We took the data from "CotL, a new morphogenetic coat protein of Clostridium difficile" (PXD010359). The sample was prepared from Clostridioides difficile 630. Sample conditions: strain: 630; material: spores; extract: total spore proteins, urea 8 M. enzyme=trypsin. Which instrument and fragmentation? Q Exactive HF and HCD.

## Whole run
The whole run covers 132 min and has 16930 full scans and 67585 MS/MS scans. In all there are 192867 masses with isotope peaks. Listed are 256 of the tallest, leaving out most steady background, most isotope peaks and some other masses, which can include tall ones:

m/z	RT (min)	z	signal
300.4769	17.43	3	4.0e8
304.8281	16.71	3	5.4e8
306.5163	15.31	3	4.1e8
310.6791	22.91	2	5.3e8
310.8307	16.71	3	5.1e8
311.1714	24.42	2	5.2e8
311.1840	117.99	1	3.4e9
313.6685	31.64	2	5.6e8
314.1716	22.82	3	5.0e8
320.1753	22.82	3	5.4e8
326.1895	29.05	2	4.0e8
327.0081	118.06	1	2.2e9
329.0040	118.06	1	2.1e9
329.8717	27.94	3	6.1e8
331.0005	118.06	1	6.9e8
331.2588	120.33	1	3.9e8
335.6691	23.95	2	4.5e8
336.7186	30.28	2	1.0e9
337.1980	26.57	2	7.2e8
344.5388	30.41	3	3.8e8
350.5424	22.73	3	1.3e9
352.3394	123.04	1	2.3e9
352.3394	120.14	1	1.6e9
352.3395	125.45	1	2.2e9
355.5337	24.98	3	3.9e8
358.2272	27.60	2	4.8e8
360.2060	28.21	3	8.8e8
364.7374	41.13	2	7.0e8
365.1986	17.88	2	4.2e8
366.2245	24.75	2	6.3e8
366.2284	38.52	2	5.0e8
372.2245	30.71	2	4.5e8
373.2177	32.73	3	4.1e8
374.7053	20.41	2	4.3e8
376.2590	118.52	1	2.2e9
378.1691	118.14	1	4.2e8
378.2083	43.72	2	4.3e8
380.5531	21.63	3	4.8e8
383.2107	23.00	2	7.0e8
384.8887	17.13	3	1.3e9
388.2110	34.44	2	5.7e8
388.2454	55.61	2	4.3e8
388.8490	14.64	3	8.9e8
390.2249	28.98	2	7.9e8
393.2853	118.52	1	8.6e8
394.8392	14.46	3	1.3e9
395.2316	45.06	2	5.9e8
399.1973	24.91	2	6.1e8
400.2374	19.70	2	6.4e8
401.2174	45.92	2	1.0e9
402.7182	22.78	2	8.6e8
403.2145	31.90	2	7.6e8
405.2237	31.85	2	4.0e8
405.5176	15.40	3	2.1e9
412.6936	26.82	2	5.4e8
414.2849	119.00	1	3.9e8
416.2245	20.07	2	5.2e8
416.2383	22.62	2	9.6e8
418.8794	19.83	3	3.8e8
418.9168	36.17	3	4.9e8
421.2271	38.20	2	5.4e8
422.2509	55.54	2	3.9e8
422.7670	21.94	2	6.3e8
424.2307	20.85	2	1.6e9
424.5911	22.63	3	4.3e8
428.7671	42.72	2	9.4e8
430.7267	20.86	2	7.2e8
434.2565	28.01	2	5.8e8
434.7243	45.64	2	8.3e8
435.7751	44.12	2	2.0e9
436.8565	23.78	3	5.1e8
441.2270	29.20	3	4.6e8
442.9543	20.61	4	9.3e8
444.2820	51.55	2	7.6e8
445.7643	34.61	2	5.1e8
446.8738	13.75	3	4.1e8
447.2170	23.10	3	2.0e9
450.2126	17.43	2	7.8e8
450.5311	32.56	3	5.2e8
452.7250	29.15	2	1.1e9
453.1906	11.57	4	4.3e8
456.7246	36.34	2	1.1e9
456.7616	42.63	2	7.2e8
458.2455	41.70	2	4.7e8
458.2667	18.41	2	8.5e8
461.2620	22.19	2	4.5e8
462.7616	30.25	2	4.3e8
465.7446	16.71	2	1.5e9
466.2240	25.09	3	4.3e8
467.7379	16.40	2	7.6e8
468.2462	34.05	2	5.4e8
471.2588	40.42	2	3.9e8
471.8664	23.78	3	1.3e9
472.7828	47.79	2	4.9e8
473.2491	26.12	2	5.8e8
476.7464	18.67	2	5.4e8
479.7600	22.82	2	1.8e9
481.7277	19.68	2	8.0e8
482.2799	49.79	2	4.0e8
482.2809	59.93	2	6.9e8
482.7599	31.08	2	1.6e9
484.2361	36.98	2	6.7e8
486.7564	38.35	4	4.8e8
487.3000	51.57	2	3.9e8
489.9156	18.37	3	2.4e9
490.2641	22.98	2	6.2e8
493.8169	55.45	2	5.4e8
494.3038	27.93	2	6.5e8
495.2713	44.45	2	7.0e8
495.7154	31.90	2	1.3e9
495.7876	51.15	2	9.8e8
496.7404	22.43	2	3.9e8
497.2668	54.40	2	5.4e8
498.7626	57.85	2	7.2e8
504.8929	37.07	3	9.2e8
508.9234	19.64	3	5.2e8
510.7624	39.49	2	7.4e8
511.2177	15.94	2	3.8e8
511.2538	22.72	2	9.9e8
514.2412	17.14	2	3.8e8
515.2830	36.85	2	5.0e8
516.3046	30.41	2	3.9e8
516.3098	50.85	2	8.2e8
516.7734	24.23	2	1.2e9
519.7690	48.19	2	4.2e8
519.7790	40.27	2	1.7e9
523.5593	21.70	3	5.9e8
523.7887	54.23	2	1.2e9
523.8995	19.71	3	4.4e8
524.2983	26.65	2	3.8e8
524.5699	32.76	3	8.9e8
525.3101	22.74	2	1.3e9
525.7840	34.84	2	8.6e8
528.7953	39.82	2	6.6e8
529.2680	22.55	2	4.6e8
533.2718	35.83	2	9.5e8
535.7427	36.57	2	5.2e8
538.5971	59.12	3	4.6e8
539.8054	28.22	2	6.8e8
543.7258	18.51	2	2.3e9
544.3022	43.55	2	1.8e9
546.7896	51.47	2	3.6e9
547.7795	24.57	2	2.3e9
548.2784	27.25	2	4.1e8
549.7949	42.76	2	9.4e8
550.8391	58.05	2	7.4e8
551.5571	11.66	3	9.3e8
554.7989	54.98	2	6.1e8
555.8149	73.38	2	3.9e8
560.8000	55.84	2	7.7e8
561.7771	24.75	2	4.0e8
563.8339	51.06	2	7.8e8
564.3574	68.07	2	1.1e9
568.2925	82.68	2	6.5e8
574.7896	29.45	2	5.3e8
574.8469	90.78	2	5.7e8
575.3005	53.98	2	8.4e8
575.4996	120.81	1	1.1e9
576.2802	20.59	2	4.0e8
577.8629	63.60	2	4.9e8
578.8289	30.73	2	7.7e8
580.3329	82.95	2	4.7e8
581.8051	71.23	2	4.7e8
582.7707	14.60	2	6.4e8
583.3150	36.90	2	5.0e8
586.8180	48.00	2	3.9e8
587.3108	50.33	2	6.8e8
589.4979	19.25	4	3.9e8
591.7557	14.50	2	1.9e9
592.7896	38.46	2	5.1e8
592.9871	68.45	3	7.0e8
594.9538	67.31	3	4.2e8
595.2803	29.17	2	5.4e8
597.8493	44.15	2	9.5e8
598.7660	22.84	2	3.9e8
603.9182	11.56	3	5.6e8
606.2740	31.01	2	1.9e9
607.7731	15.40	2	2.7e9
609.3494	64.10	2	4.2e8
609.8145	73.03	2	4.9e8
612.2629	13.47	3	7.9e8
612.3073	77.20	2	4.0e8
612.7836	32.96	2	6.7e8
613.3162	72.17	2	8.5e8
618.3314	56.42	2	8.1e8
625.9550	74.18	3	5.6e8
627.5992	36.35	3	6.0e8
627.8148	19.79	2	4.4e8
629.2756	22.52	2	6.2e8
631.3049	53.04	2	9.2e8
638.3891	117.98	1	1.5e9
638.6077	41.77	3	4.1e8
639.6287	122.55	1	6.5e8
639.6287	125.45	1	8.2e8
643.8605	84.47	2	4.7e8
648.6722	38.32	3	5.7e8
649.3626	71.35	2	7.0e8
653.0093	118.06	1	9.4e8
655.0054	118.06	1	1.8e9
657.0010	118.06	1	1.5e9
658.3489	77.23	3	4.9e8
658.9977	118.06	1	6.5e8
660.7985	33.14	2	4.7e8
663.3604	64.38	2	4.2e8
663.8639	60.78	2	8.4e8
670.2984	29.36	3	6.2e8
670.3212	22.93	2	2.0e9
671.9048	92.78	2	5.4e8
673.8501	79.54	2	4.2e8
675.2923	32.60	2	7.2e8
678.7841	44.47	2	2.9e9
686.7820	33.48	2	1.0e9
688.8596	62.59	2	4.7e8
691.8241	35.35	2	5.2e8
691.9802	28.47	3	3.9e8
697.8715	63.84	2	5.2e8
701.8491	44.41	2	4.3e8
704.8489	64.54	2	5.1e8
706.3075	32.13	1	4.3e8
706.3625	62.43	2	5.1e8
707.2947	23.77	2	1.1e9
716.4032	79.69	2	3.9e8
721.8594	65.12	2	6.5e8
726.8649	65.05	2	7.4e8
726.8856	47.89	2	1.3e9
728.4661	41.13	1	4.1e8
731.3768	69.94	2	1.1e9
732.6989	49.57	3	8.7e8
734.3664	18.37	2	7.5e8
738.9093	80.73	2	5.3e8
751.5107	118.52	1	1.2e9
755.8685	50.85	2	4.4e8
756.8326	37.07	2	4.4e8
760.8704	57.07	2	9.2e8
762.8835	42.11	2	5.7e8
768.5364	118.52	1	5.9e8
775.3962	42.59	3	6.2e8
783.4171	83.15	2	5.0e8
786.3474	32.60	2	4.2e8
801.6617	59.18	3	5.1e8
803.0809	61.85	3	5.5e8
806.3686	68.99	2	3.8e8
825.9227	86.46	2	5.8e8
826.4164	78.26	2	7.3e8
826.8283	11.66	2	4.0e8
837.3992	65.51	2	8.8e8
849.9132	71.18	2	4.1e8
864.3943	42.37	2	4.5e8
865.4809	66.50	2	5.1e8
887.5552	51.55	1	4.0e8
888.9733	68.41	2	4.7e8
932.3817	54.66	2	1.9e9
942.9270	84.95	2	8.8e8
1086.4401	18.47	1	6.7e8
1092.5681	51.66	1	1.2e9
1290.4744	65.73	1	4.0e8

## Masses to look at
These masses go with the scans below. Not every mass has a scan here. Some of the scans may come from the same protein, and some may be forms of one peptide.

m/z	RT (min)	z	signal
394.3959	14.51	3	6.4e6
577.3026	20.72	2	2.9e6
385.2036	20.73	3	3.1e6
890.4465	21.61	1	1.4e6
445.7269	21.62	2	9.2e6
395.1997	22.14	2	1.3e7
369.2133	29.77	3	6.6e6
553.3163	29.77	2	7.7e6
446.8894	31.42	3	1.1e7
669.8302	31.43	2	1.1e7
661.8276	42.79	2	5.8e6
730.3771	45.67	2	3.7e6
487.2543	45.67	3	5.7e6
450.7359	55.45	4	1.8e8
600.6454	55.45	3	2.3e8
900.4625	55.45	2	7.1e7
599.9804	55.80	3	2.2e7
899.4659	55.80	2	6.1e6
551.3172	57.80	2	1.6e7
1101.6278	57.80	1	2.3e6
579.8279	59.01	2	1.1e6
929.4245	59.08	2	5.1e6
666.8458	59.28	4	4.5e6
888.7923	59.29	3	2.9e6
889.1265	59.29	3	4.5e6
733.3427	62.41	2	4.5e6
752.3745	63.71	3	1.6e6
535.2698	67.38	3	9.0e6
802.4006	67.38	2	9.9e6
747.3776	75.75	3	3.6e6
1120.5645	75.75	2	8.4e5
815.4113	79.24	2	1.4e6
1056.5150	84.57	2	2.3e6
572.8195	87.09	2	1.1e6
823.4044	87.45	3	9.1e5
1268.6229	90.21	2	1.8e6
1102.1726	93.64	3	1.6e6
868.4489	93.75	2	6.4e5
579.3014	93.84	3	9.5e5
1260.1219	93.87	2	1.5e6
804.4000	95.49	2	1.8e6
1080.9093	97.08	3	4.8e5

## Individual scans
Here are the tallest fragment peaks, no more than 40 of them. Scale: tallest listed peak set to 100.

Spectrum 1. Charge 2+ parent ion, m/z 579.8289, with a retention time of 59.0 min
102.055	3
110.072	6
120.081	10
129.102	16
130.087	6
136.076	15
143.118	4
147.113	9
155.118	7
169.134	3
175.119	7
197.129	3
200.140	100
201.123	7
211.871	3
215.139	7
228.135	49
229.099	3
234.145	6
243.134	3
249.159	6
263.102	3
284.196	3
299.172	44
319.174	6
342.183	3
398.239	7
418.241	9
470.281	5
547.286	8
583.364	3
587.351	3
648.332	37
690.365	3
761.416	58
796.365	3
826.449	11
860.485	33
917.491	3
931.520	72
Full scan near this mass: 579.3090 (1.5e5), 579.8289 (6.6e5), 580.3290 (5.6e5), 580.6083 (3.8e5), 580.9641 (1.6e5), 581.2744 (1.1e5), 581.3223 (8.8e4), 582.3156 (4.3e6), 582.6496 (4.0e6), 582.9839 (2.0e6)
Peptide: [Carbamidomethyl]-GLAVITEVSGR
Match probability: 65%
Assignments: immonium E (102.055); y_1 (175.119); internal IT-H2O (197.129); a_2 (200.140); internal IT (215.139); b_2 (228.135); internal LAV (284.196); b_3 (299.172); y_3 (319.174); b_4 (398.239); y_4 (418.241); y_5 (547.286); y_6 (648.332); y_7 (761.416); y_8 (860.485); y_9 (931.520)

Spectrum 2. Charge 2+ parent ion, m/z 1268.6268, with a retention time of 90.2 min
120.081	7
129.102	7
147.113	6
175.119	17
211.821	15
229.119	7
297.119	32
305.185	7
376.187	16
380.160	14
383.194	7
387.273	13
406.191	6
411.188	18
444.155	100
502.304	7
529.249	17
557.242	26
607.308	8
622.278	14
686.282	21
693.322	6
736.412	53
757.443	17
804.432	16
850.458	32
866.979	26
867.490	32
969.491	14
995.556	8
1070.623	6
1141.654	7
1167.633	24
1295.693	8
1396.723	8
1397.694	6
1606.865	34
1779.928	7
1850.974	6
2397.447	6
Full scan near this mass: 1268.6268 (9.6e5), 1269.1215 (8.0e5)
Peptide: QGQMLEAGDPLTQGFINPHDIVR
Match probability: 90%
Assignments: immonium F (120.081); y_1 (175.119); b_3-NH3 (297.119); internal GDPL (383.194); y_3 (387.273); y_4 (502.304); y_6 (736.412); y_7 (850.458); y_10 (1167.633); y_11 (1295.693); y_12 (1396.723); y_14 (1606.865)

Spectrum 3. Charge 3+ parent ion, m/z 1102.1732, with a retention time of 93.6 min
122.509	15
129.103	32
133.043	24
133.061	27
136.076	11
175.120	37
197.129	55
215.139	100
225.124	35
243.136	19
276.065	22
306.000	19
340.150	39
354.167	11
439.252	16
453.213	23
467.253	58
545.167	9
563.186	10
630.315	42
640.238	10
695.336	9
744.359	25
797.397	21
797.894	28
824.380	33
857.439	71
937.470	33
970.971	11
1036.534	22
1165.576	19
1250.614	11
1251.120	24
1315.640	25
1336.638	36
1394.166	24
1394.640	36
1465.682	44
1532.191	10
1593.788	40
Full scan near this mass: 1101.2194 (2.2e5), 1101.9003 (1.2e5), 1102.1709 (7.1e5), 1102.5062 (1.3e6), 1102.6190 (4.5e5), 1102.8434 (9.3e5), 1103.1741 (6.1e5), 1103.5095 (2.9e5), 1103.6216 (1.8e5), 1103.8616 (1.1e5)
Peptide: EIDC[Carbamidomethyl]GTEDTTEIYAIKEGNEVIEEIYDR
Match probability: 99%
Assignments: immonium C(cam) (133.043); immonium Y (136.076); y_1 (175.120); a_2 (215.139); b_2-H2O (225.124); b_2 (243.136); internal DC[Carbamidomethyl] (276.065); b_3-H2O (340.150); y_3 (453.213); y_5 (695.336); y_13++ (797.397); y_13++ iso1 (797.894); y_6 (824.380); y_7 (937.470); y_16++ (970.971); y_8 (1036.534); y_9 (1165.576); y_21++ (1250.614); y_21++ iso1 (1251.120); y_11 (1336.638); y_24++ (1394.166); y_12 (1465.682); y_13 (1593.788)

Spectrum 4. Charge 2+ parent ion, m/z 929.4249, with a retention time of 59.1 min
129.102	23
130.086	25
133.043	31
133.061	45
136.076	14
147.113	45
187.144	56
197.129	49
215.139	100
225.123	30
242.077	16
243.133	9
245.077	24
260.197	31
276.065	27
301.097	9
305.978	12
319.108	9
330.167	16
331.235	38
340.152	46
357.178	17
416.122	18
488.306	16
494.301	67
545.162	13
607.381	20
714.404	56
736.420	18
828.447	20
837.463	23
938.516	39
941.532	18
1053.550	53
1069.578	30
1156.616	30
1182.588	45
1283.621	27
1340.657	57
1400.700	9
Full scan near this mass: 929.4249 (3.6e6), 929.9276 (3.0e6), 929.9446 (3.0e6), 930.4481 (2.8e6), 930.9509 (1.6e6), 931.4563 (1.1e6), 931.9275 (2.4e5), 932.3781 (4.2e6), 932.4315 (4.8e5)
Peptide: EIDC[Carbamidomethyl]GTEDTTEIYAIK
Match probability: 99%
Assignments: y_1-H2O (129.102); y_1-NH3 (130.086); immonium C(cam) (133.043); immonium Y (136.076); y_1 (147.113); a_2 (215.139); b_2-H2O (225.123); b_2 (243.133); internal ED (245.077); y_2 (260.197); internal DC[Carbamidomethyl] (276.065); internal C[Carbamidomethyl]GT-H2O (301.097); internal C[Carbamidomethyl]GT (319.108); a_3 (330.167); y_3 (331.235); b_3-H2O (340.152); y_4 (494.301); y_5 (607.381); y_6 (736.420); y_7 (837.463); y_8 (938.516); y_9 (1053.550); y_10 (1182.588); y_11 (1283.621); y_12 (1340.657)
Likely co-fragmented peptide: TIDEDESGALNPELVEK, charge 2, m/z 929.95; its peaks: y_4 (488.306); y_6 (714.404); y_7 (828.447); y_8 (941.532); y_11 (1156.616)

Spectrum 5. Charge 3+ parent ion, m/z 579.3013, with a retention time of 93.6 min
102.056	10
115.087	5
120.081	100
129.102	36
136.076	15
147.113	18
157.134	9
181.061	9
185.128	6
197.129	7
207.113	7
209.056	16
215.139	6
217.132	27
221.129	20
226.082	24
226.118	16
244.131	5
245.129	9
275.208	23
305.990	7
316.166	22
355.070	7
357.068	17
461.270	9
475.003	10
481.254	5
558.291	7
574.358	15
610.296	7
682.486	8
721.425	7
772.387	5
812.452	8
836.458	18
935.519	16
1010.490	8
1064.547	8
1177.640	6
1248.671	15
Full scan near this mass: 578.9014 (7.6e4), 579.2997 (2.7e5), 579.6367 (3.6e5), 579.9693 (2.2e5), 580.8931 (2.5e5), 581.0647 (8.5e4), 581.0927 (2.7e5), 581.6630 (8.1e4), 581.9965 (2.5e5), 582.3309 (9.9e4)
Peptide: ENPFALEVDFLADKK
Match probability: 99%
Assignments: a_1 (102.056); immonium F (120.081); y_1-H2O (129.102); y_1 (147.113); internal AL-CO (157.134); internal AL (185.128); internal PF-CO (217.132); b_2-H2O (226.082); internal DK (244.131); internal PF (245.129); y_2 (275.208); internal PFA (316.166); y_4 (461.270); internal PFALE (558.291); y_5 (574.358); y_6 (721.425); y_7 (836.458); y_8 (935.519); y_9 (1064.547); y_10 (1177.640); y_11 (1248.671)

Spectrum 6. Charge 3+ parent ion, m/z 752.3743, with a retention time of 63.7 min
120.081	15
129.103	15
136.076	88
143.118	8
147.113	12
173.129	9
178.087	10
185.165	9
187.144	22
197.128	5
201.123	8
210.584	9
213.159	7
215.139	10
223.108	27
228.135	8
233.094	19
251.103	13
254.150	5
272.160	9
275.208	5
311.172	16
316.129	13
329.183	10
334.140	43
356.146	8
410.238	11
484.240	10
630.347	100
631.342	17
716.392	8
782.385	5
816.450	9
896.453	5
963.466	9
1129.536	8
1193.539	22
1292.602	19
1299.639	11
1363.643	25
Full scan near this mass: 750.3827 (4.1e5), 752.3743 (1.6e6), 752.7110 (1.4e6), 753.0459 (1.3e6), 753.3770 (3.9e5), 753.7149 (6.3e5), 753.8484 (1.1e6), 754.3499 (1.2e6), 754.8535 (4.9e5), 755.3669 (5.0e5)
Peptide: YSTLGGITVAVDDM[Oxidation]SVPEEKK
Match probability: 99%
Assignments: y_1-H2O (129.103); immonium Y (136.076); y_1 (147.113); internal TV-CO (173.129); internal TL-CO (187.144); internal VP (197.128); internal TV (201.123); internal TL (215.139); a_2 (223.108); internal LGG (228.135); b_2-H2O (233.094); b_2 (251.103); internal TLG-H2O (254.150); internal TLG (272.160); y_2 (275.208); internal TLGG (329.183); b_3-H2O (334.140); internal PEE (356.146); internal PEEK (484.240); y_5 (630.347); y_14++ (782.385); y_7 (816.450); y_10-CH4SO (1129.536); y_10 (1193.539); y_11 (1292.602); y_12-CH4SO (1299.639); y_12 (1363.643)

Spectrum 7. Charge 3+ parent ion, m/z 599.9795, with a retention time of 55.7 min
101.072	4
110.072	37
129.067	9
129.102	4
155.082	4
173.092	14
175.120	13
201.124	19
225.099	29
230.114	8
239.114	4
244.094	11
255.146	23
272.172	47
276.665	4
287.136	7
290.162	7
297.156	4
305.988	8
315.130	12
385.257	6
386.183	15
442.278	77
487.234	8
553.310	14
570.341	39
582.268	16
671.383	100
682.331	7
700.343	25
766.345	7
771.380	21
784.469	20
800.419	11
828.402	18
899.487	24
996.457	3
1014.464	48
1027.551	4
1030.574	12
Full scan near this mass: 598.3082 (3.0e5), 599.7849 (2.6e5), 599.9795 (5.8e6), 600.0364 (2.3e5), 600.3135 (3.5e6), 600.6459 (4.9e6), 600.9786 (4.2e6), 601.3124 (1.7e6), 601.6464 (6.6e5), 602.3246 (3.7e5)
Peptide: TFHTGGVAGADITQGLPR
Match probability: 99%
Assignments: immonium Q (101.072); immonium H (110.072); internal AG (129.067); y_1 (175.120); internal TQ (230.114); internal HT (239.114); internal GAD (244.094); y_2-NH3 (255.146); y_2 (272.172); internal TQG (287.136); internal AGAD (315.130); y_3 (385.257); b_3 (386.183); y_4 (442.278); b_4 (487.234); y_5-NH3 (553.310); y_5 (570.341); y_6 (671.383); b_7-H2O (682.331); b_7 (700.343); b_8 (771.380); y_7 (784.469); b_9 (828.402); y_8 (899.487); b_11-H2O (996.457); b_11 (1014.464); y_10 (1027.551)

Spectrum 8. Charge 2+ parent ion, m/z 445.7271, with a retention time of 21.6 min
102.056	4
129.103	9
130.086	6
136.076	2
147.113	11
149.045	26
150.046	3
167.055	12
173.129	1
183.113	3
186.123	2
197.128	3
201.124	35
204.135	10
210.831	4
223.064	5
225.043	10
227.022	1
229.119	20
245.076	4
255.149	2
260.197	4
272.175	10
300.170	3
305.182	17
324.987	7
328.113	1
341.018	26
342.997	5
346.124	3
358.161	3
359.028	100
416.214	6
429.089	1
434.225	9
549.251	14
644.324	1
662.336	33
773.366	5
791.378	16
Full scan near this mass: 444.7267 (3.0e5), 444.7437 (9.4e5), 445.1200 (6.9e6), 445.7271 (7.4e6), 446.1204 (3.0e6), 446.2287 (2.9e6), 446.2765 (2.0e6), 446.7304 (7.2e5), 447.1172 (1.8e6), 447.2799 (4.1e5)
Peptide: VEIDETGK
Match probability: 99%
Assignments: immonium E (102.056); y_1-H2O (129.103); y_1-NH3 (130.086); y_1 (147.113); y_2-H2O (186.123); a_2 (201.124); y_2 (204.135); b_2 (229.119); internal DE (245.076); y_3 (305.182); internal DET-H2O (328.113); internal DET (346.124); internal EID (358.161); y_4-H2O (416.214); y_4 (434.225); y_5 (549.251); y_6-H2O (644.324); y_6 (662.336); y_7-H2O (773.366); y_7 (791.378)

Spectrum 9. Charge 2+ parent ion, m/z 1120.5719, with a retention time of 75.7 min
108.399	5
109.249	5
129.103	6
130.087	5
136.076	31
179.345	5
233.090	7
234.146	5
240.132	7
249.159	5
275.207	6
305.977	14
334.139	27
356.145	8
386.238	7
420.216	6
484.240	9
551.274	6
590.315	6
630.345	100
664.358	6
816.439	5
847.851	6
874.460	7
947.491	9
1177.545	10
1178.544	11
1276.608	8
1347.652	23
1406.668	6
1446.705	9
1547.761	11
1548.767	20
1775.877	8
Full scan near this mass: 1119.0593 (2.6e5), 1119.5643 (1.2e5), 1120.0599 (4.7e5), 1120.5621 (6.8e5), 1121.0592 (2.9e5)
Peptide: YSTLGGITVAVDDMSVPEEKK picked at isotope +1
Match probability: 90%
Assignments: y_1-H2O (129.103); y_1-NH3 (130.087); immonium Y (136.076); b_2-H2O (233.090); y_2 (275.207); b_3-H2O (334.139); internal PEE (356.145); y_3-H2O (386.238); internal PEEK (484.240); y_5 (630.345); y_7 (816.439); b_9-H2O (874.460); y_8 (947.491); y_10 (1177.545); y_10 iso1 (1178.544); y_11 (1276.608); y_12 (1347.652); y_13 (1446.705); y_14 (1547.761); y_14 iso1 (1548.767)

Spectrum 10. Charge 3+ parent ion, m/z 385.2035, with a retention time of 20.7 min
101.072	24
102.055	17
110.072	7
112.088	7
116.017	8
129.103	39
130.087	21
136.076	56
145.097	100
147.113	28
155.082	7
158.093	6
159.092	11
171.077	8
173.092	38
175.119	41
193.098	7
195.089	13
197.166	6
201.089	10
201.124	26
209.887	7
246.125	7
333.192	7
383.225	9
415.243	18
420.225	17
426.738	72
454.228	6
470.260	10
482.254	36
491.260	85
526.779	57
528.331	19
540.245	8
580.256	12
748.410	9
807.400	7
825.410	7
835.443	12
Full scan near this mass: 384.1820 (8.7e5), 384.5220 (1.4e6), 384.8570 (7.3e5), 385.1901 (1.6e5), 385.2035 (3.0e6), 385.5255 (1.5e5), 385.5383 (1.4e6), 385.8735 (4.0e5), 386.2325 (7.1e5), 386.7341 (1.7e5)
Peptide: TAESGYLTRR
Match probability: 99%
Assignments: immonium E (102.055); immonium R-NH3 (112.088); immonium Y (136.076); a_2 (145.097); b_2-H2O (155.082); y_1-NH3 (158.093); b_2 (173.092); y_1 (175.119); internal AE (201.089); y_6++ (383.225); y_3-NH3 (415.243); y_7++ (426.738); y_8-H2O++ (482.254); y_8++ (491.260); y_9++ (526.779); y_4-NH3 (528.331); y_6-NH3 (748.410); y_7-NH3 (835.443)

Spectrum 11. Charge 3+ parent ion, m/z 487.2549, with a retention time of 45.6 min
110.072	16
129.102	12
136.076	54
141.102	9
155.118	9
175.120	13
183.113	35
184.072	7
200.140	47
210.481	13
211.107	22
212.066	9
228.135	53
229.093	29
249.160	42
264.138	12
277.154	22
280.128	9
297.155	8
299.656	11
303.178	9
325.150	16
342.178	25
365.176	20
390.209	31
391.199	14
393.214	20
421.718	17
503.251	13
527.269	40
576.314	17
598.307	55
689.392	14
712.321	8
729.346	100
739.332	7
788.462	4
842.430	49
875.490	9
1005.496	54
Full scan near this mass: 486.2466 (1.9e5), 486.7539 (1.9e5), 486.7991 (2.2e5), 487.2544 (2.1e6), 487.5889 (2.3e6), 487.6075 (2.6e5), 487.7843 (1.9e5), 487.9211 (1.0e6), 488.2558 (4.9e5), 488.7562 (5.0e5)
Peptide: LNNIYIMAHSGAR
Match probability: 99%
Assignments: immonium H (110.072); immonium Y (136.076); y_1 (175.120); a_2 (200.140); b_2-NH3 (211.107); b_2 (228.135); internal NN (229.093); internal IY-CO (249.160); y_5++ (264.138); internal IY (277.154); y_6++ (299.656); y_3 (303.178); b_3-NH3 (325.150); b_3 (342.178); y_7++ (365.176); y_4 (390.209); internal NIY (391.199); y_8++ (421.718); y_9++ (503.251); y_5 (527.269); y_6 (598.307); y_7-NH3 (712.321); y_7 (729.346); y_8 (842.430); y_9 (1005.496)

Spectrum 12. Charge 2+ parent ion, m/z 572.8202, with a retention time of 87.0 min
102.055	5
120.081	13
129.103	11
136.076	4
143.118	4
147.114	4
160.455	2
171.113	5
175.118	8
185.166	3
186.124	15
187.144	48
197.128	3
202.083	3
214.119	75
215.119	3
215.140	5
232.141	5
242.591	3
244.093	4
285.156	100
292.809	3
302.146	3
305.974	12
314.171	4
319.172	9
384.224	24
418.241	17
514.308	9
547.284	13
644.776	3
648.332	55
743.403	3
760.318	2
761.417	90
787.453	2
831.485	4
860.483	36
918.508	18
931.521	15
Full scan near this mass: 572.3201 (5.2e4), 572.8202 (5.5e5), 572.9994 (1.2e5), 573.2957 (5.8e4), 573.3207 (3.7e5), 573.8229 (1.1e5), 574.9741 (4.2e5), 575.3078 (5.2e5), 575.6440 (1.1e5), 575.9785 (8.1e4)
Peptide: [Carbamyl]-GLAVITEVSGR
Match probability: 85%
Assignments: immonium E (102.055); internal AV-CO (143.118); internal AV (171.113); y_1 (175.118); a_2 (186.124); internal IT-CO (187.144); internal IT-H2O (197.128); b_2 (214.119); internal IT (215.140); y_2 (232.141); b_3 (285.156); y_3-NH3 (302.146); y_3 (319.172); b_4 (384.224); y_4 (418.241); y_5 (547.284); y_6 (648.332); y_7-H2O (743.403); y_7 (761.417); y_8 (860.483); y_9 (931.521)

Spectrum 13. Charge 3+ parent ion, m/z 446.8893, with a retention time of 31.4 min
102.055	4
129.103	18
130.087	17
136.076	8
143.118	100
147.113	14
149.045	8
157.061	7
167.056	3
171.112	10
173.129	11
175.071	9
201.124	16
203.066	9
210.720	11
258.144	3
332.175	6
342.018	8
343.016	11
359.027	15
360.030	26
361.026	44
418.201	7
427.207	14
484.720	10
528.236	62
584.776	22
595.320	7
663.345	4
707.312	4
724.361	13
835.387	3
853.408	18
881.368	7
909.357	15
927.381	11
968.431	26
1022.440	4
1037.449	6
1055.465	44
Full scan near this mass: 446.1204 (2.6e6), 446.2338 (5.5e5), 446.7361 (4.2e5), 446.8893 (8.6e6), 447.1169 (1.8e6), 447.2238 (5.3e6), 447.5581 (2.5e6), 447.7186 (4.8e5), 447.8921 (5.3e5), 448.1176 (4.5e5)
Peptide: GLISDEERYEK
Match probability: 99%
Assignments: immonium E (102.055); y_1-H2O (129.103); y_1-NH3 (130.087); immonium Y (136.076); a_2 (143.118); y_1 (147.113); b_2 (171.112); internal IS-CO (173.129); internal SD-CO (175.071); internal IS (201.124); internal SD (203.066); y_2-H2O (258.144); y_6-H2O++ (418.201); y_6++ (427.207); y_7++ (484.720); y_8++ (528.236); y_9++ (584.776); y_4 (595.320); y_5 (724.361); y_6-H2O (835.387); y_6 (853.408); y_7 (968.431); y_8-H2O (1037.449); y_8 (1055.465)

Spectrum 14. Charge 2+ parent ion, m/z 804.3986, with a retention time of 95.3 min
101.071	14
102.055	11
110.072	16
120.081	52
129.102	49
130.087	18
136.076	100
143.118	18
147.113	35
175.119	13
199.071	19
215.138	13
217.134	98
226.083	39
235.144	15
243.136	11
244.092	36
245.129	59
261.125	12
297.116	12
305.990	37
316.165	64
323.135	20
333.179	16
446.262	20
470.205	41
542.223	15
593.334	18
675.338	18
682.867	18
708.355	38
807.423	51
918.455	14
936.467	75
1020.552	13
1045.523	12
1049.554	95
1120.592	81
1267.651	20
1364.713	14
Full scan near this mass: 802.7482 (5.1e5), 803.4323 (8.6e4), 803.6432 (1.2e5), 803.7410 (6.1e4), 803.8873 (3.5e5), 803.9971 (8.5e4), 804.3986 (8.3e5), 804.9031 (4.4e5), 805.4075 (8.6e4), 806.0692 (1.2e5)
Compared with scan 5, this peptide measures about 128.10 Da lighter. The peaks in common include scan 5's y_1. Moved by the same mass: that scan's y_4 to 333.179 (y_3 here), y_5 to 446.262 (y_4 here), y_6 to 593.334 (y_5 here), y_7 to 708.355 (y_6 here), y_8 to 807.423 (y_7 here).
Peptide: ENPFALEVDFLADK
Match probability: 99%
Assignments: a_1 (102.055); immonium F (120.081); y_1-H2O (129.102); y_1-NH3 (130.087); y_1 (147.113); internal LE-CO (215.138); internal PF-CO (217.134); b_2-H2O (226.083); internal LE (243.136); b_2 (244.092); internal PF (245.129); internal PFA (316.165); b_3-H2O (323.135); y_3 (333.179); y_4 (446.262); b_4-H2O (470.205); b_5-NH3 (542.223); y_5 (593.334); y_12++ (682.867); y_6 (708.355); y_7 (807.423); y_8-H2O (918.455); y_8 (936.467); y_9 (1049.554); y_10 (1120.592); y_11 (1267.651); y_12 (1364.713)

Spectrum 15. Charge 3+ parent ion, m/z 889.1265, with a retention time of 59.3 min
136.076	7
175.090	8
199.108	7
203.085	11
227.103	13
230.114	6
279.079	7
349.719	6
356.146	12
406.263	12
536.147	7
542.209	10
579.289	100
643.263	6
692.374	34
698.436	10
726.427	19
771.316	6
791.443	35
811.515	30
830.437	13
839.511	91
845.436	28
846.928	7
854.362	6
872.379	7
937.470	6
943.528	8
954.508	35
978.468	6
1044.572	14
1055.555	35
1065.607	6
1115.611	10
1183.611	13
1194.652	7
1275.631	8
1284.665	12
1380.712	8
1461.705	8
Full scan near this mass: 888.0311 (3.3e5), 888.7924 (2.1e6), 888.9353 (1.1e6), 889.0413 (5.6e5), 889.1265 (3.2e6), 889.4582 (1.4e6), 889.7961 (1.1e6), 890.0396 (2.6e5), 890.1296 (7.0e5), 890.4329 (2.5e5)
Peptide: RKEVNVIPEEGETQTYVIPYGSR picked at isotope +1
Match probability: 99%
Assignments: immonium Y (136.076); internal PE-CO (199.108); internal PE (227.103); internal TQ (230.114); internal PEE (356.146); internal PEEGE (542.209); y_5 (579.289); y_6 (692.374); a_6 (698.436); b_6 (726.427); y_7 (791.443); a_7 (811.515); b_7 (839.511); b_15-H2O++ (846.928); b_16++ (937.470); y_8 (954.508); y_9 (1055.555); b_9 (1065.607); y_10 (1183.611); b_10 (1194.652); y_11 (1284.665); b_12 (1380.712)

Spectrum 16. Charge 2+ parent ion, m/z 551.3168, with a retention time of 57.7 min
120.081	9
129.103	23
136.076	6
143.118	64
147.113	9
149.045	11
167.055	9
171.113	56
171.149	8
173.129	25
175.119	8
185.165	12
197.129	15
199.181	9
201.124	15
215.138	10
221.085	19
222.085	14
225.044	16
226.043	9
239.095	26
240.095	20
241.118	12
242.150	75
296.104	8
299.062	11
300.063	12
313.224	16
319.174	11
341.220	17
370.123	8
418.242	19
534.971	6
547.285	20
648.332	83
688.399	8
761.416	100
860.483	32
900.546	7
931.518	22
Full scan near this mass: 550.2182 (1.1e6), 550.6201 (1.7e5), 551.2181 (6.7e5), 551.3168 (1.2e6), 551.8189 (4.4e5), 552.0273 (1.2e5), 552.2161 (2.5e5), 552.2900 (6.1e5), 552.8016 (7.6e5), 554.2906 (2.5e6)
Against scan 12, the neutral mass is about 43.01 Da lighter. The peaks in common include scan 12's y_1, y_3, y_4, y_5, y_6, y_7, y_8 and y_9. Shifted by that mass: scan 12's b_2 to 171.113, b_3 to 242.150, b_4 to 341.220.
Peptide: GLAVITEVSGR
Match probability: 99%
Assignments: a_2 (143.118); b_2 (171.113); y_1 (175.119); internal IT-H2O (197.129); internal IT (215.138); b_3 (242.150); a_4 (313.224); y_3 (319.174); b_4 (341.220); y_4 (418.242); y_5 (547.285); y_6 (648.332); y_7 (761.416); y_8 (860.483); y_9 (931.518)

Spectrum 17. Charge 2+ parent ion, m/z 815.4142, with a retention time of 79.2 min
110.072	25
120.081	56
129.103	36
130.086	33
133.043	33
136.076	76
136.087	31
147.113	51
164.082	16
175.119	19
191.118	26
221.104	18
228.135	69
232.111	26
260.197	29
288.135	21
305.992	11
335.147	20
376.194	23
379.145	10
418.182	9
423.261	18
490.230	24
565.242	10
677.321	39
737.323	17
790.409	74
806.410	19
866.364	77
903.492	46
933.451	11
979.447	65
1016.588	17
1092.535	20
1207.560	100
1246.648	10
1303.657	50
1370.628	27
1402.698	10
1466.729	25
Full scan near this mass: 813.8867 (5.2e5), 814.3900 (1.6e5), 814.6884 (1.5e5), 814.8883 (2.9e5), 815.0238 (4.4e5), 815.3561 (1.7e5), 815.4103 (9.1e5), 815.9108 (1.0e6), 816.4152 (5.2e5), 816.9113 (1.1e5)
Peptide: [Delta:H(2)C(2)]-HGNTETAELLDYIK
Match probability: 80%
Assignments: immonium H (110.072); y_1-H2O (129.103); y_1-NH3 (130.086); immonium Y (136.076); a_1 (136.087); y_1 (147.113); b_1 (164.082); b_2 (221.104); y_2 (260.197); b_3 (335.147); b_4-H2O (418.182); y_3 (423.261); b_9++ (490.230); b_5 (565.242); b_7 (737.323); p-H2O++ (806.410); b_8 (866.364); b_9 (979.447); b_10 (1092.535); b_11 (1207.560); b_12 (1370.628); y_13 (1466.729)

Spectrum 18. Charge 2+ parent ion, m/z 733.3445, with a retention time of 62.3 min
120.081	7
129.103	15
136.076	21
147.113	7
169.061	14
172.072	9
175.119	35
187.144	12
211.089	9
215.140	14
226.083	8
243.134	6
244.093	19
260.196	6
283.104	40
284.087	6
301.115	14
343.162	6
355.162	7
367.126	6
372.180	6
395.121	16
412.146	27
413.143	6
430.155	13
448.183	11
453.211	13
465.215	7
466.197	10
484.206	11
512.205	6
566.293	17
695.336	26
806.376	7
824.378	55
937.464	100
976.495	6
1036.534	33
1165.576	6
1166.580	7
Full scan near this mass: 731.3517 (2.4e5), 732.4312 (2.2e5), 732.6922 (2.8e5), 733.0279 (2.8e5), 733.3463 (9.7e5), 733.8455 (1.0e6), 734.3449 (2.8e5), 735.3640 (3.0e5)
Against scan 3, this peptide measures about 1838.82 Da lighter. Shared peaks include scan 3's y_1, y_3, y_5, y_6, y_7, y_8 and y_9.
Peptide: EGNEVIEEIYDR
Match probability: 99%
Assignments: immonium Y (136.076); b_2-H2O (169.061); internal GN (172.072); y_1 (175.119); internal IE-CO (215.140); internal NE-H2O (226.083); internal IE (243.134); internal NE (244.093); b_3-H2O (283.104); b_3-NH3 (284.087); b_3 (301.115); internal NEV (343.162); internal IEE (372.180); b_4-H2O (412.146); b_4 (430.155); y_3 (453.211); y_4 (566.293); y_5 (695.336); y_6-H2O (806.376); y_6 (824.378); y_7 (937.464); y_8 (1036.534); y_9 (1165.576); y_9 iso1 (1166.580)

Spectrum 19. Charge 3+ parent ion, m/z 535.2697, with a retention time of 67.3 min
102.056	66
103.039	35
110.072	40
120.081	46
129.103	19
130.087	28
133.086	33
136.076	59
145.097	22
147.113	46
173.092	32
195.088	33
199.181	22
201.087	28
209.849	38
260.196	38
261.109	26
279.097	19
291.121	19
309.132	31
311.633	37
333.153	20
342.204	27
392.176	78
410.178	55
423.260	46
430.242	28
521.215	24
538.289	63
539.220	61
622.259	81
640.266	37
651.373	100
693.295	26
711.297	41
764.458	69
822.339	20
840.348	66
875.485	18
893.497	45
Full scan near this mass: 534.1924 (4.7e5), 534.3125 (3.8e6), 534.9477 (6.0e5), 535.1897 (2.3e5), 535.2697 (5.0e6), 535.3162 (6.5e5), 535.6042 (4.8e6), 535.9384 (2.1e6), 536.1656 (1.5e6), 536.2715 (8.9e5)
Peptide: HGNTETAELLDYIK
Match probability: 99%
Assignments: immonium E (102.056); immonium H (110.072); y_1-H2O (129.103); y_1-NH3 (130.087); immonium Y (136.076); internal TA-CO (145.097); y_1 (147.113); internal TA (173.092); b_2 (195.088); internal AE (201.087); y_2 (260.196); b_5-H2O++ (261.109); internal DY (279.097); b_3-H2O (291.121); b_3 (309.132); b_6-H2O++ (311.633); internal LLD (342.204); b_4 (410.178); y_3 (423.260); b_5-H2O (521.215); y_4 (538.289); b_5 (539.220); b_6-H2O (622.259); b_6 (640.266); y_5 (651.373); b_7-H2O (693.295); b_7 (711.297); y_6 (764.458); b_8-H2O (822.339); b_8 (840.348); y_7-H2O (875.485); y_7 (893.497)

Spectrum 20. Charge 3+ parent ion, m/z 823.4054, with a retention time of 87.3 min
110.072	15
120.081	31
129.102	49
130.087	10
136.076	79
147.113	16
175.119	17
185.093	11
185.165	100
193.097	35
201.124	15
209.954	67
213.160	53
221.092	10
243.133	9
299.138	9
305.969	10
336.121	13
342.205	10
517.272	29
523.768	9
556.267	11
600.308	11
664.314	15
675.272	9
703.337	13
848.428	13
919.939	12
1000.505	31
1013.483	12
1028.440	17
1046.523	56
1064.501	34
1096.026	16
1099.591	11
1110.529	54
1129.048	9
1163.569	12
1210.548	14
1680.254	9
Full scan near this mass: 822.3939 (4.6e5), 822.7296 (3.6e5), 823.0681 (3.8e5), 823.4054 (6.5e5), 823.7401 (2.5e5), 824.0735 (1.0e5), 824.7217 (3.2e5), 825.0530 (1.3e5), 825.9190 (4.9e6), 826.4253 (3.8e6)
Peptide: VIETWTETTDKVTDALM[Oxidation]GGLDR picked at isotope +1
Match probability: 90%
Assignments: y_1 (175.119); a_2 (185.165); b_2 (213.160); b_3 (342.205); y_5 (517.272); y_6-CH4SO (600.308); y_6 (664.314); y_8 (848.428); y_17++ (919.939); y_10-CH4SO (1000.505); y_10 (1064.501); y_11 (1163.569)

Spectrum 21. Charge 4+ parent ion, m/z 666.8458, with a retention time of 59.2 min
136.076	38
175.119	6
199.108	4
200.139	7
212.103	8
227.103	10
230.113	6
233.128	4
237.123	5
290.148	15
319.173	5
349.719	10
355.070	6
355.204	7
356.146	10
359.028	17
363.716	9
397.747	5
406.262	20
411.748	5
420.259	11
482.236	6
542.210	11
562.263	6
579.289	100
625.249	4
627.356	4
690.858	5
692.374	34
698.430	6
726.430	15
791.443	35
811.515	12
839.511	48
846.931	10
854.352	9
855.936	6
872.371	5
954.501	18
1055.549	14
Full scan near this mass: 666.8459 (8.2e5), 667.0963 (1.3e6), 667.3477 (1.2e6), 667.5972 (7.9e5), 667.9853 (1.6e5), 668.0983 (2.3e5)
Peptide: RKEVNVIPEEGETQTYVIPYGSR
Match probability: 99%
Assignments: immonium Y (136.076); y_1 (175.119); internal PE-CO (199.108); internal TQ-H2O (212.103); internal PE (227.103); internal TQ (230.113); y_5++ (290.148); y_3 (319.173); b_6-NH3++ (355.204); internal PEE (356.146); b_6++ (363.716); b_7-NH3++ (411.748); b_7++ (420.259); y_4 (482.236); internal PEEGE (542.210); y_5-NH3 (562.263); y_5 (579.289); b_5 (627.356); b_12++ (690.858); y_6 (692.374); a_6 (698.430); b_6 (726.430); y_7 (791.443); a_7 (811.515); b_7 (839.511); b_15-H2O++ (846.931); b_15++ (855.936); y_8 (954.501); y_9 (1055.549)

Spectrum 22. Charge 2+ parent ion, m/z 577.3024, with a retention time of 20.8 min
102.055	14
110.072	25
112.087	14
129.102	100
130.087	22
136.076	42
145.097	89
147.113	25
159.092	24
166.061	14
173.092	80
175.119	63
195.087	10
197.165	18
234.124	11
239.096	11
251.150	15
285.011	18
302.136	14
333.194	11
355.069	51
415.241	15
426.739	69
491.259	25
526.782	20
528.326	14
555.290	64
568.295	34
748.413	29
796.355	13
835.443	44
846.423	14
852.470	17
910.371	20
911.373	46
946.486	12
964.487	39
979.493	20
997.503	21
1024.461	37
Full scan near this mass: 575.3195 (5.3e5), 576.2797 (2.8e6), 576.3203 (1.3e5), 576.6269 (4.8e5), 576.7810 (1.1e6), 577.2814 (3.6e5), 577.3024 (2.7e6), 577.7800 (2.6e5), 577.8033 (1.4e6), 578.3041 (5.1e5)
Same neutral mass as scan 10, in a different charge state and at about the same time. Shared peaks include that scan's b_2, y_1, y_7++, y_8++ and y_9++.
Peptide: TAESGYLTRR
Match probability: 90%
Assignments: immonium E (102.055); immonium R-NH3 (112.087); immonium Y (136.076); a_2 (145.097); b_2 (173.092); y_1 (175.119); b_3 (302.136); y_3-NH3 (415.241); y_7++ (426.739); y_8++ (491.259); y_9++ (526.782); y_4-NH3 (528.326); p-H2O++ (568.295); y_6-NH3 (748.413); y_7-NH3 (835.443); y_7 (852.470); y_8-NH3 (964.487); b_9 (979.493)

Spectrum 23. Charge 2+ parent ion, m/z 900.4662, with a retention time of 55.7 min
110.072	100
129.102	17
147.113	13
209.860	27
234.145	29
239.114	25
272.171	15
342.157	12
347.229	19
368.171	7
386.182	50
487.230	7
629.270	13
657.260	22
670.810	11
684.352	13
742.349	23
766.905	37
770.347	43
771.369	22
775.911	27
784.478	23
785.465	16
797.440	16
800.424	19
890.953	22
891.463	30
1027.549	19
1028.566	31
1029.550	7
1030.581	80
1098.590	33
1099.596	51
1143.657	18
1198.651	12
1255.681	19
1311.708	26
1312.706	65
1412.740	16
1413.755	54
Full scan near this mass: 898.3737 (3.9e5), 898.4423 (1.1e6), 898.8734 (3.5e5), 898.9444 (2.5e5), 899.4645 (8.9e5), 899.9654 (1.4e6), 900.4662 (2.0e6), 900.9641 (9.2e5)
Peptide: TFHTGGVAGADITQGLPR picked at isotope +2
Match probability: 90%
Assignments: immonium H (110.072); y_2 (272.171); b_3-H2O (368.171); b_3 (386.182); b_4 (487.230); y_16-NH3++ (766.905); b_8 (771.369); y_7 (784.478); p-NH3++ (890.953); p-NH3++ iso1 (891.463); y_10 (1027.549); y_11 (1098.590); y_11 iso1 (1099.596); y_14 (1311.708); y_14 iso1 (1312.706); y_15 (1412.740); y_15 iso1 (1413.755)

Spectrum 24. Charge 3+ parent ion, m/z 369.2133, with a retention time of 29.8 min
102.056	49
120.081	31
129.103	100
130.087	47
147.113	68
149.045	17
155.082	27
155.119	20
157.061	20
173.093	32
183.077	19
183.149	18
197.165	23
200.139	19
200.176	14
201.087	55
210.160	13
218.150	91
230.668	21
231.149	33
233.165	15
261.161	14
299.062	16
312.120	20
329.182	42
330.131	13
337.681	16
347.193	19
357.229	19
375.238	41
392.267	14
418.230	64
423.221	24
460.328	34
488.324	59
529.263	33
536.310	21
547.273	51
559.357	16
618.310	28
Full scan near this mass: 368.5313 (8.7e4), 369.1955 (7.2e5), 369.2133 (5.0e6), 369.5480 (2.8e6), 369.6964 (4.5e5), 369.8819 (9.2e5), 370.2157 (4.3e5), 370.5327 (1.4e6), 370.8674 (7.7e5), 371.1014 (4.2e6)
Peptide: KVFIAEAEAK
Match probability: 99%
Assignments: immonium E (102.056); immonium F (120.081); y_1-H2O (129.103); y_1-NH3 (130.087); y_1 (147.113); internal AE-CO (173.093); internal AE-H2O (183.077); y_2-H2O (200.139); a_2 (200.176); internal AE (201.087); b_2-H2O (210.160); y_2 (218.150); internal FI-CO (233.165); internal FI (261.161); internal EAE-H2O (312.120); y_3-H2O (329.182); internal EAE (330.131); y_3 (347.193); b_3-H2O (357.229); b_3 (375.238); y_4 (418.230); a_4 (460.328); b_4 (488.324); y_5-H2O (529.263); y_5 (547.273); b_5 (559.357); y_6 (618.310)

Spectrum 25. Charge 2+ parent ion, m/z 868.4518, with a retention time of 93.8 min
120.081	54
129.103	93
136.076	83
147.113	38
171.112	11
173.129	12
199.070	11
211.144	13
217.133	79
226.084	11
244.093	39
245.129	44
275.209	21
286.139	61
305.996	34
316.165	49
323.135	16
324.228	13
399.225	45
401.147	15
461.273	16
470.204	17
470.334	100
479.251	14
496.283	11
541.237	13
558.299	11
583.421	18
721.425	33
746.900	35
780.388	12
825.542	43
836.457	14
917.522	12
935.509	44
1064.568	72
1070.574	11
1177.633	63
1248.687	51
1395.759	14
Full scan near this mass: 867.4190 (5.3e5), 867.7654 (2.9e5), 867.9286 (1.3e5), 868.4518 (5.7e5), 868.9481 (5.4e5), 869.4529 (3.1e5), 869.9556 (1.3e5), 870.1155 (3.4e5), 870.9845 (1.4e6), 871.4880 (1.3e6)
Same neutral mass as scan 5, at another charge and at about the same time. The peaks in common include that scan's y_2, y_4, y_6, y_7, y_8, y_9, y_10 and y_11.
Peptide: ENPFALEVDFLADKK
Match probability: 99%
Assignments: immonium F (120.081); y_1-H2O (129.103); y_1 (147.113); internal PF-CO (217.133); b_2-H2O (226.084); b_2 (244.093); internal PF (245.129); y_2 (275.209); internal PFA (316.165); b_3-H2O (323.135); y_4 (461.273); b_4-H2O (470.204); b_5-H2O (541.237); y_6 (721.425); y_13++ (746.900); y_7 (836.457); y_8-H2O (917.522); y_8 (935.509); y_9 (1064.568); y_10 (1177.633); y_11 (1248.687); y_12 (1395.759)

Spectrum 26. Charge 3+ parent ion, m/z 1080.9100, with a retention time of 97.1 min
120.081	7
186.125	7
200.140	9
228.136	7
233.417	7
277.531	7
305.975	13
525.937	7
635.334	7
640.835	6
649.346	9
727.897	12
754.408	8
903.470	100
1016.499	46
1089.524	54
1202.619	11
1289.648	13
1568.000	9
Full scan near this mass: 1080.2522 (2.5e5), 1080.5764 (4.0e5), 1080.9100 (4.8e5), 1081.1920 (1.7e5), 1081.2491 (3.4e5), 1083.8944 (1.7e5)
Peptide: NLATGKEVNIGEAVGIIAAQSIGEPGTQLTMR picked at isotope +2
Match probability: 60%
Assignments: internal GK (186.125); a_2 (200.140); b_2 (228.136); b_13-NH3++ (640.835); b_13++ (649.346); y_8 (903.470); y_10 (1089.524); y_11 (1202.619); y_12 (1289.648)

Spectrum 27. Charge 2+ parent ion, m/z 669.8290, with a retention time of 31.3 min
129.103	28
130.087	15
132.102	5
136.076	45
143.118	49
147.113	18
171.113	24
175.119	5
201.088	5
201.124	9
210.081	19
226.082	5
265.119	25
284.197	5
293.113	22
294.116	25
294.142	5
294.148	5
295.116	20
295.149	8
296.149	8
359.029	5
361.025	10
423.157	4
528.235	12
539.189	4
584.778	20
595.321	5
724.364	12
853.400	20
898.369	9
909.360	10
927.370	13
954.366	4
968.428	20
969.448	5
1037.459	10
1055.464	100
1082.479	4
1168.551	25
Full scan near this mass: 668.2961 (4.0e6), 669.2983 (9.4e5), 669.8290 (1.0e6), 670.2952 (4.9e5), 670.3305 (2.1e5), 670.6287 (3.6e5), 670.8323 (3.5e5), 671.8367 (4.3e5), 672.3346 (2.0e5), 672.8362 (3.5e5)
The same neutral mass as scan 13, at another charge and at about the same time. Recurring here: scan 13's y_1, y_4, y_5, y_6, y_7, y_8, y_8++ and y_9++.
Peptide: GLISDEERYEK
Match probability: 99%
Assignments: y_1-H2O (129.103); y_1-NH3 (130.087); immonium Y (136.076); a_2 (143.118); y_1 (147.113); b_2 (171.113); internal IS (201.124); internal YE-CO (265.119); b_3 (284.197); internal YE (293.113); y_8++ (528.235); y_9++ (584.778); y_4 (595.321); y_5 (724.364); y_6 (853.400); y_7 (968.428); y_8-H2O (1037.459); y_8 (1055.464); y_9 (1168.551)

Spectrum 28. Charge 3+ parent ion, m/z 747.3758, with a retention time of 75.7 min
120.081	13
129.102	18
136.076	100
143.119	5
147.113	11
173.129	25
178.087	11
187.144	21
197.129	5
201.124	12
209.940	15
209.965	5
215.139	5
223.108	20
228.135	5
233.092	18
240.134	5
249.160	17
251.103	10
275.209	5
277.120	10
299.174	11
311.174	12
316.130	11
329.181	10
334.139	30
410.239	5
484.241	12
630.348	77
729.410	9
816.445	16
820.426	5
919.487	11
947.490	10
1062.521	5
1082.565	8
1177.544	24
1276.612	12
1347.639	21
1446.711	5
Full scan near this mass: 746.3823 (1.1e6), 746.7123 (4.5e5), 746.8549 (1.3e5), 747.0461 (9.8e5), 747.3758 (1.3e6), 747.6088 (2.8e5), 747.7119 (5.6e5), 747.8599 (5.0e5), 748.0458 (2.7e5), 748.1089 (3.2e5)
Peptide: YSTLGGITVAVDDMSVPEEKK picked at isotope +1
Match probability: 99%
Assignments: y_1-H2O (129.102); immonium Y (136.076); y_1 (147.113); internal TV-CO (173.129); internal TL-CO (187.144); internal VP (197.129); internal TV (201.124); internal TL (215.139); a_2 (223.108); internal LGG (228.135); b_2-H2O (233.092); b_2 (251.103); y_2 (275.209); internal TLGG (329.181); b_3-H2O (334.139); internal PEEK (484.241); y_5 (630.348); y_6 (729.410); y_7 (816.445); y_8 (947.490); y_9 (1062.521); y_10 (1177.544); y_11 (1276.612); y_12 (1347.639); y_13 (1446.711)

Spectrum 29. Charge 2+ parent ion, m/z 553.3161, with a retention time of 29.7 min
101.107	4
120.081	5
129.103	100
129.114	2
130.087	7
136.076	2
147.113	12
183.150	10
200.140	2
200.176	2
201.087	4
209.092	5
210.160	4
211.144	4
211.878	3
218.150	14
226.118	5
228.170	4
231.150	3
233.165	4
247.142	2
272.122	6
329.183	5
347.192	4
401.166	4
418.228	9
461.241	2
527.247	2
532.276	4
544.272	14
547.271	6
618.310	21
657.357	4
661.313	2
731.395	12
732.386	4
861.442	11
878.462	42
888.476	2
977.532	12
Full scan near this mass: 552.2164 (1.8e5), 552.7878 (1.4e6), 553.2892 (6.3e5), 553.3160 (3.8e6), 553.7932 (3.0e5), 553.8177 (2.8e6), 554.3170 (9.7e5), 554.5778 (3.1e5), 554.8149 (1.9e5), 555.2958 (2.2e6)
Same neutral mass as scan 24, at another charge and at about the same time. Recurring here: scan 24's y_1, y_2, y_3, y_4, y_5 and y_6.
Peptide: KVFIAEAEAK
Match probability: 99%
Assignments: a_1 (101.107); immonium F (120.081); y_1-H2O (129.103); y_1-NH3 (130.087); y_1 (147.113); y_2-H2O (200.140); a_2 (200.176); internal AE (201.087); b_2-H2O (210.160); b_2-NH3 (211.144); y_2 (218.150); b_2 (228.170); internal VF (247.142); internal AEA (272.122); y_3-H2O (329.183); y_3 (347.192); internal AEAE (401.166); y_4 (418.228); internal FIAE (461.241); y_5 (547.271); y_6 (618.310); y_7 (731.395); y_8-NH3 (861.442); y_8 (878.462); b_8 (888.476); y_9 (977.532)

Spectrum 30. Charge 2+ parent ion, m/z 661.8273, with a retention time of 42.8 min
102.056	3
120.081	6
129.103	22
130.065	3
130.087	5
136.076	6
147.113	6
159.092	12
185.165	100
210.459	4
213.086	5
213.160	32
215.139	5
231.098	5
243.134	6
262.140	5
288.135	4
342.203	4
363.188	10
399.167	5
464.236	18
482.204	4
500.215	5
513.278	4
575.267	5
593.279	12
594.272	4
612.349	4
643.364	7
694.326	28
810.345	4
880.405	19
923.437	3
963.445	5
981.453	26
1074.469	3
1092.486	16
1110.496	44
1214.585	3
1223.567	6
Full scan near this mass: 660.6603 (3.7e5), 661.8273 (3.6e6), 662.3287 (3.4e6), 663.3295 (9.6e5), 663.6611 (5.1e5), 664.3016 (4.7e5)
Peptide: VIETWTETTDK
Match probability: 99%
Assignments: immonium E (102.056); y_1-H2O (129.103); y_1-NH3 (130.087); y_1 (147.113); immonium W (159.092); a_2 (185.165); internal ET-H2O (213.086); b_2 (213.160); internal IE-CO (215.139); internal ET (231.098); internal IE (243.134); y_2 (262.140); y_5-H2O++ (288.135); b_3 (342.203); y_3 (363.188); y_4 (464.236); y_5-H2O (575.267); y_5 (593.279); y_6 (694.326); y_7 (880.405); y_8-H2O (963.445); y_8 (981.453); y_9-H2O (1092.486); y_9 (1110.496)

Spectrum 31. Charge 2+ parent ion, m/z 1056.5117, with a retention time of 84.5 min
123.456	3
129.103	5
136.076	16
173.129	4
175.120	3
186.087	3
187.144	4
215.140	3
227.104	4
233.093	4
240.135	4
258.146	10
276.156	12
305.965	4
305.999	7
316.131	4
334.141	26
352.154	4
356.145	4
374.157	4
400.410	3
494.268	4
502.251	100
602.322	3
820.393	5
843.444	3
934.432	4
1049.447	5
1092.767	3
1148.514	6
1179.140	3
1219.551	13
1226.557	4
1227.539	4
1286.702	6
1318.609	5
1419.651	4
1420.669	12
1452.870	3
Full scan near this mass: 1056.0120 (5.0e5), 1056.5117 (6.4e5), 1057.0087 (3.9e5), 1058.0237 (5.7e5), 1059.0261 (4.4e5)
Peptide: YSTLGGITVAVDDMSVPEEK picked at isotope +1
Match probability: 90%
Assignments: y_1-H2O (129.103); immonium Y (136.076); internal TL-CO (187.144); internal TL (215.140); internal PE (227.104); b_2-H2O (233.093); y_2-H2O (258.146); y_2 (276.156); b_3-H2O (334.141); b_3 (352.154); internal PEE (356.145); y_4 (502.251); y_8 (934.432); y_9 (1049.447); y_10 (1148.514); y_11 (1219.551); y_12 (1318.609); y_13 (1419.651)

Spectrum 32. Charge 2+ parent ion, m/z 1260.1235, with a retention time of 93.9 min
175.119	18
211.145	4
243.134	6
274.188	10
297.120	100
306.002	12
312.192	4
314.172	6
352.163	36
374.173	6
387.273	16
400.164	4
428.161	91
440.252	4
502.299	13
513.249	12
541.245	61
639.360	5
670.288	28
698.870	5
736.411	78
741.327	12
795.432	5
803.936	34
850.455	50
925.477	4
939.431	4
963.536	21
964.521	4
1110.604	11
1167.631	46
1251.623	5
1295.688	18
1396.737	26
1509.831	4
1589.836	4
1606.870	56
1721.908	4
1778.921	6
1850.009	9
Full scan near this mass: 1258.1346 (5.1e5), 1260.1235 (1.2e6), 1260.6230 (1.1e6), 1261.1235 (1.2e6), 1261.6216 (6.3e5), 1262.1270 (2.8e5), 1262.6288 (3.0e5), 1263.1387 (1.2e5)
Relative to scan 2, the neutral mass is about 17.01 Da lighter. Recurring here: that scan's y_3, y_4, y_6, y_7, y_10, y_11, y_12 and y_14.
Peptide: [Gln->pyro-Glu]-QGQMLEAGDPLTQGFINPHDIVR
Match probability: 99%
Assignments: y_1 (175.119); internal PL (211.145); internal LE (243.134); y_2 (274.188); b_3 (297.120); internal PLT (312.192); internal LEA (314.172); internal MLE (374.173); y_3 (387.273); a_4 (400.164); b_4 (428.161); internal PLTQ (440.252); y_4 (502.299); a_5 (513.249); b_5 (541.245); y_5 (639.360); b_6 (670.288); y_12++ (698.870); y_6 (736.411); b_7 (741.327); y_14-NH3++ (795.432); y_14++ (803.936); y_7 (850.455); y_17++ (925.477); y_8 (963.536); y_9 (1110.604); y_10 (1167.631); y_11 (1295.688); y_12 (1396.737); y_13 (1509.831); y_14-NH3 (1589.836); y_14 (1606.870); y_15 (1721.908); y_16 (1778.921)

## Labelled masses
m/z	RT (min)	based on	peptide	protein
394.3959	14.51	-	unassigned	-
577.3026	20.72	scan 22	TAESGYLTRR	rpoC
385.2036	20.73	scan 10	TAESGYLTRR	rpoC
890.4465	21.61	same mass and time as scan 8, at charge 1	VEIDETGK	rpoC
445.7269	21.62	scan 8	VEIDETGK	rpoC
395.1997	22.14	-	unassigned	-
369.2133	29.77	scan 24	KVFIAEAEAK	rpoC
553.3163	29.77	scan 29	KVFIAEAEAK	rpoC
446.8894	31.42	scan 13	GLISDEERYEK	rpoC
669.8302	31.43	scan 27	GLISDEERYEK	rpoC
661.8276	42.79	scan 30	VIETWTETTDK	rpoC
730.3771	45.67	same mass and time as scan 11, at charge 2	LNNIYIMAHSGAR	rpoC
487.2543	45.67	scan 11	LNNIYIMAHSGAR	rpoC
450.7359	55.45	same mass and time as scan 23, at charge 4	TFHTGGVAGADITQGLPR picked at isotope +2	rpoC
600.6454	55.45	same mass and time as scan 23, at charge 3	TFHTGGVAGADITQGLPR picked at isotope +2	rpoC
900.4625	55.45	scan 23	TFHTGGVAGADITQGLPR picked at isotope +2	rpoC
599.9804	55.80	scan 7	TFHTGGVAGADITQGLPR	rpoC
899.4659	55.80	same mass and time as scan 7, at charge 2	TFHTGGVAGADITQGLPR	rpoC
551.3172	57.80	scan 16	GLAVITEVSGR	rpoC
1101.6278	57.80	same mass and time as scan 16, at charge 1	GLAVITEVSGR	rpoC
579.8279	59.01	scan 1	[Carbamidomethyl]-GLAVITEVSGR (uncertain)	rpoC, if the peptide is right
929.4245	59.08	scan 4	EIDC[Carbamidomethyl]GTEDTTEIYAIK	rpoC
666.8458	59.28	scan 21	RKEVNVIPEEGETQTYVIPYGSR	rpoC
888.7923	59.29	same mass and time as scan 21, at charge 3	RKEVNVIPEEGETQTYVIPYGSR	rpoC
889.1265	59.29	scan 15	RKEVNVIPEEGETQTYVIPYGSR picked at isotope +1	rpoC
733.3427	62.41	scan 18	EGNEVIEEIYDR	rpoC
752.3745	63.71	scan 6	YSTLGGITVAVDDM[Oxidation]SVPEEKK	rpoC
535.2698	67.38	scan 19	HGNTETAELLDYIK	rpoC
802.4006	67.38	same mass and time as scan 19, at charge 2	HGNTETAELLDYIK	rpoC
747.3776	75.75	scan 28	YSTLGGITVAVDDMSVPEEKK picked at isotope +1	rpoC
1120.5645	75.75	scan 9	YSTLGGITVAVDDMSVPEEKK picked at isotope +1	rpoC
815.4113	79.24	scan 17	[Delta:H(2)C(2)]-HGNTETAELLDYIK (uncertain)	rpoC, if the peptide is right
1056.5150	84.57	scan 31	YSTLGGITVAVDDMSVPEEK picked at isotope +1	rpoC
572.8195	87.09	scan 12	[Carbamyl]-GLAVITEVSGR	rpoC
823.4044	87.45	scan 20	VIETWTETTDKVTDALM[Oxidation]GGLDR picked at isotope +1	rpoC
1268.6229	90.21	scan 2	QGQMLEAGDPLTQGFINPHDIVR	rpoC
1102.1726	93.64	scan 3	EIDC[Carbamidomethyl]GTEDTTEIYAIKEGNEVIEEIYDR	rpoC
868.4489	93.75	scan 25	ENPFALEVDFLADKK	rpoC
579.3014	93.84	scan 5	ENPFALEVDFLADKK	rpoC
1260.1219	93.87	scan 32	[Gln->pyro-Glu]-QGQMLEAGDPLTQGFINPHDIVR	rpoC
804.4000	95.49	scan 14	ENPFALEVDFLADK	rpoC
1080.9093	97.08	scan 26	NLATGKEVNIGEAVGIIAAQSIGEPGTQLTMR picked at isotope +2 (uncertain)	rpoC, if the peptide is right

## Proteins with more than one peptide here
- Scans 2, 3, 4, 5, 6, 7, 8, 9, 10, 11, 12, 13, 14, 15, 16, 18, 19, 20, 21, 22, 23, 24, 25, 27, 28, 29, 30, 31 and 32: 19 peptides of DNA-directed RNA polymerase subunit beta' (rpoC, Q18CF3). These scans cover residues 576-590, 603-616, 622-651, 662-707, 766-775, 787-814, 910-927, 939-980 and 985-1007 of its 1161 residues. Scans 1, 17 and 26 may belong here too.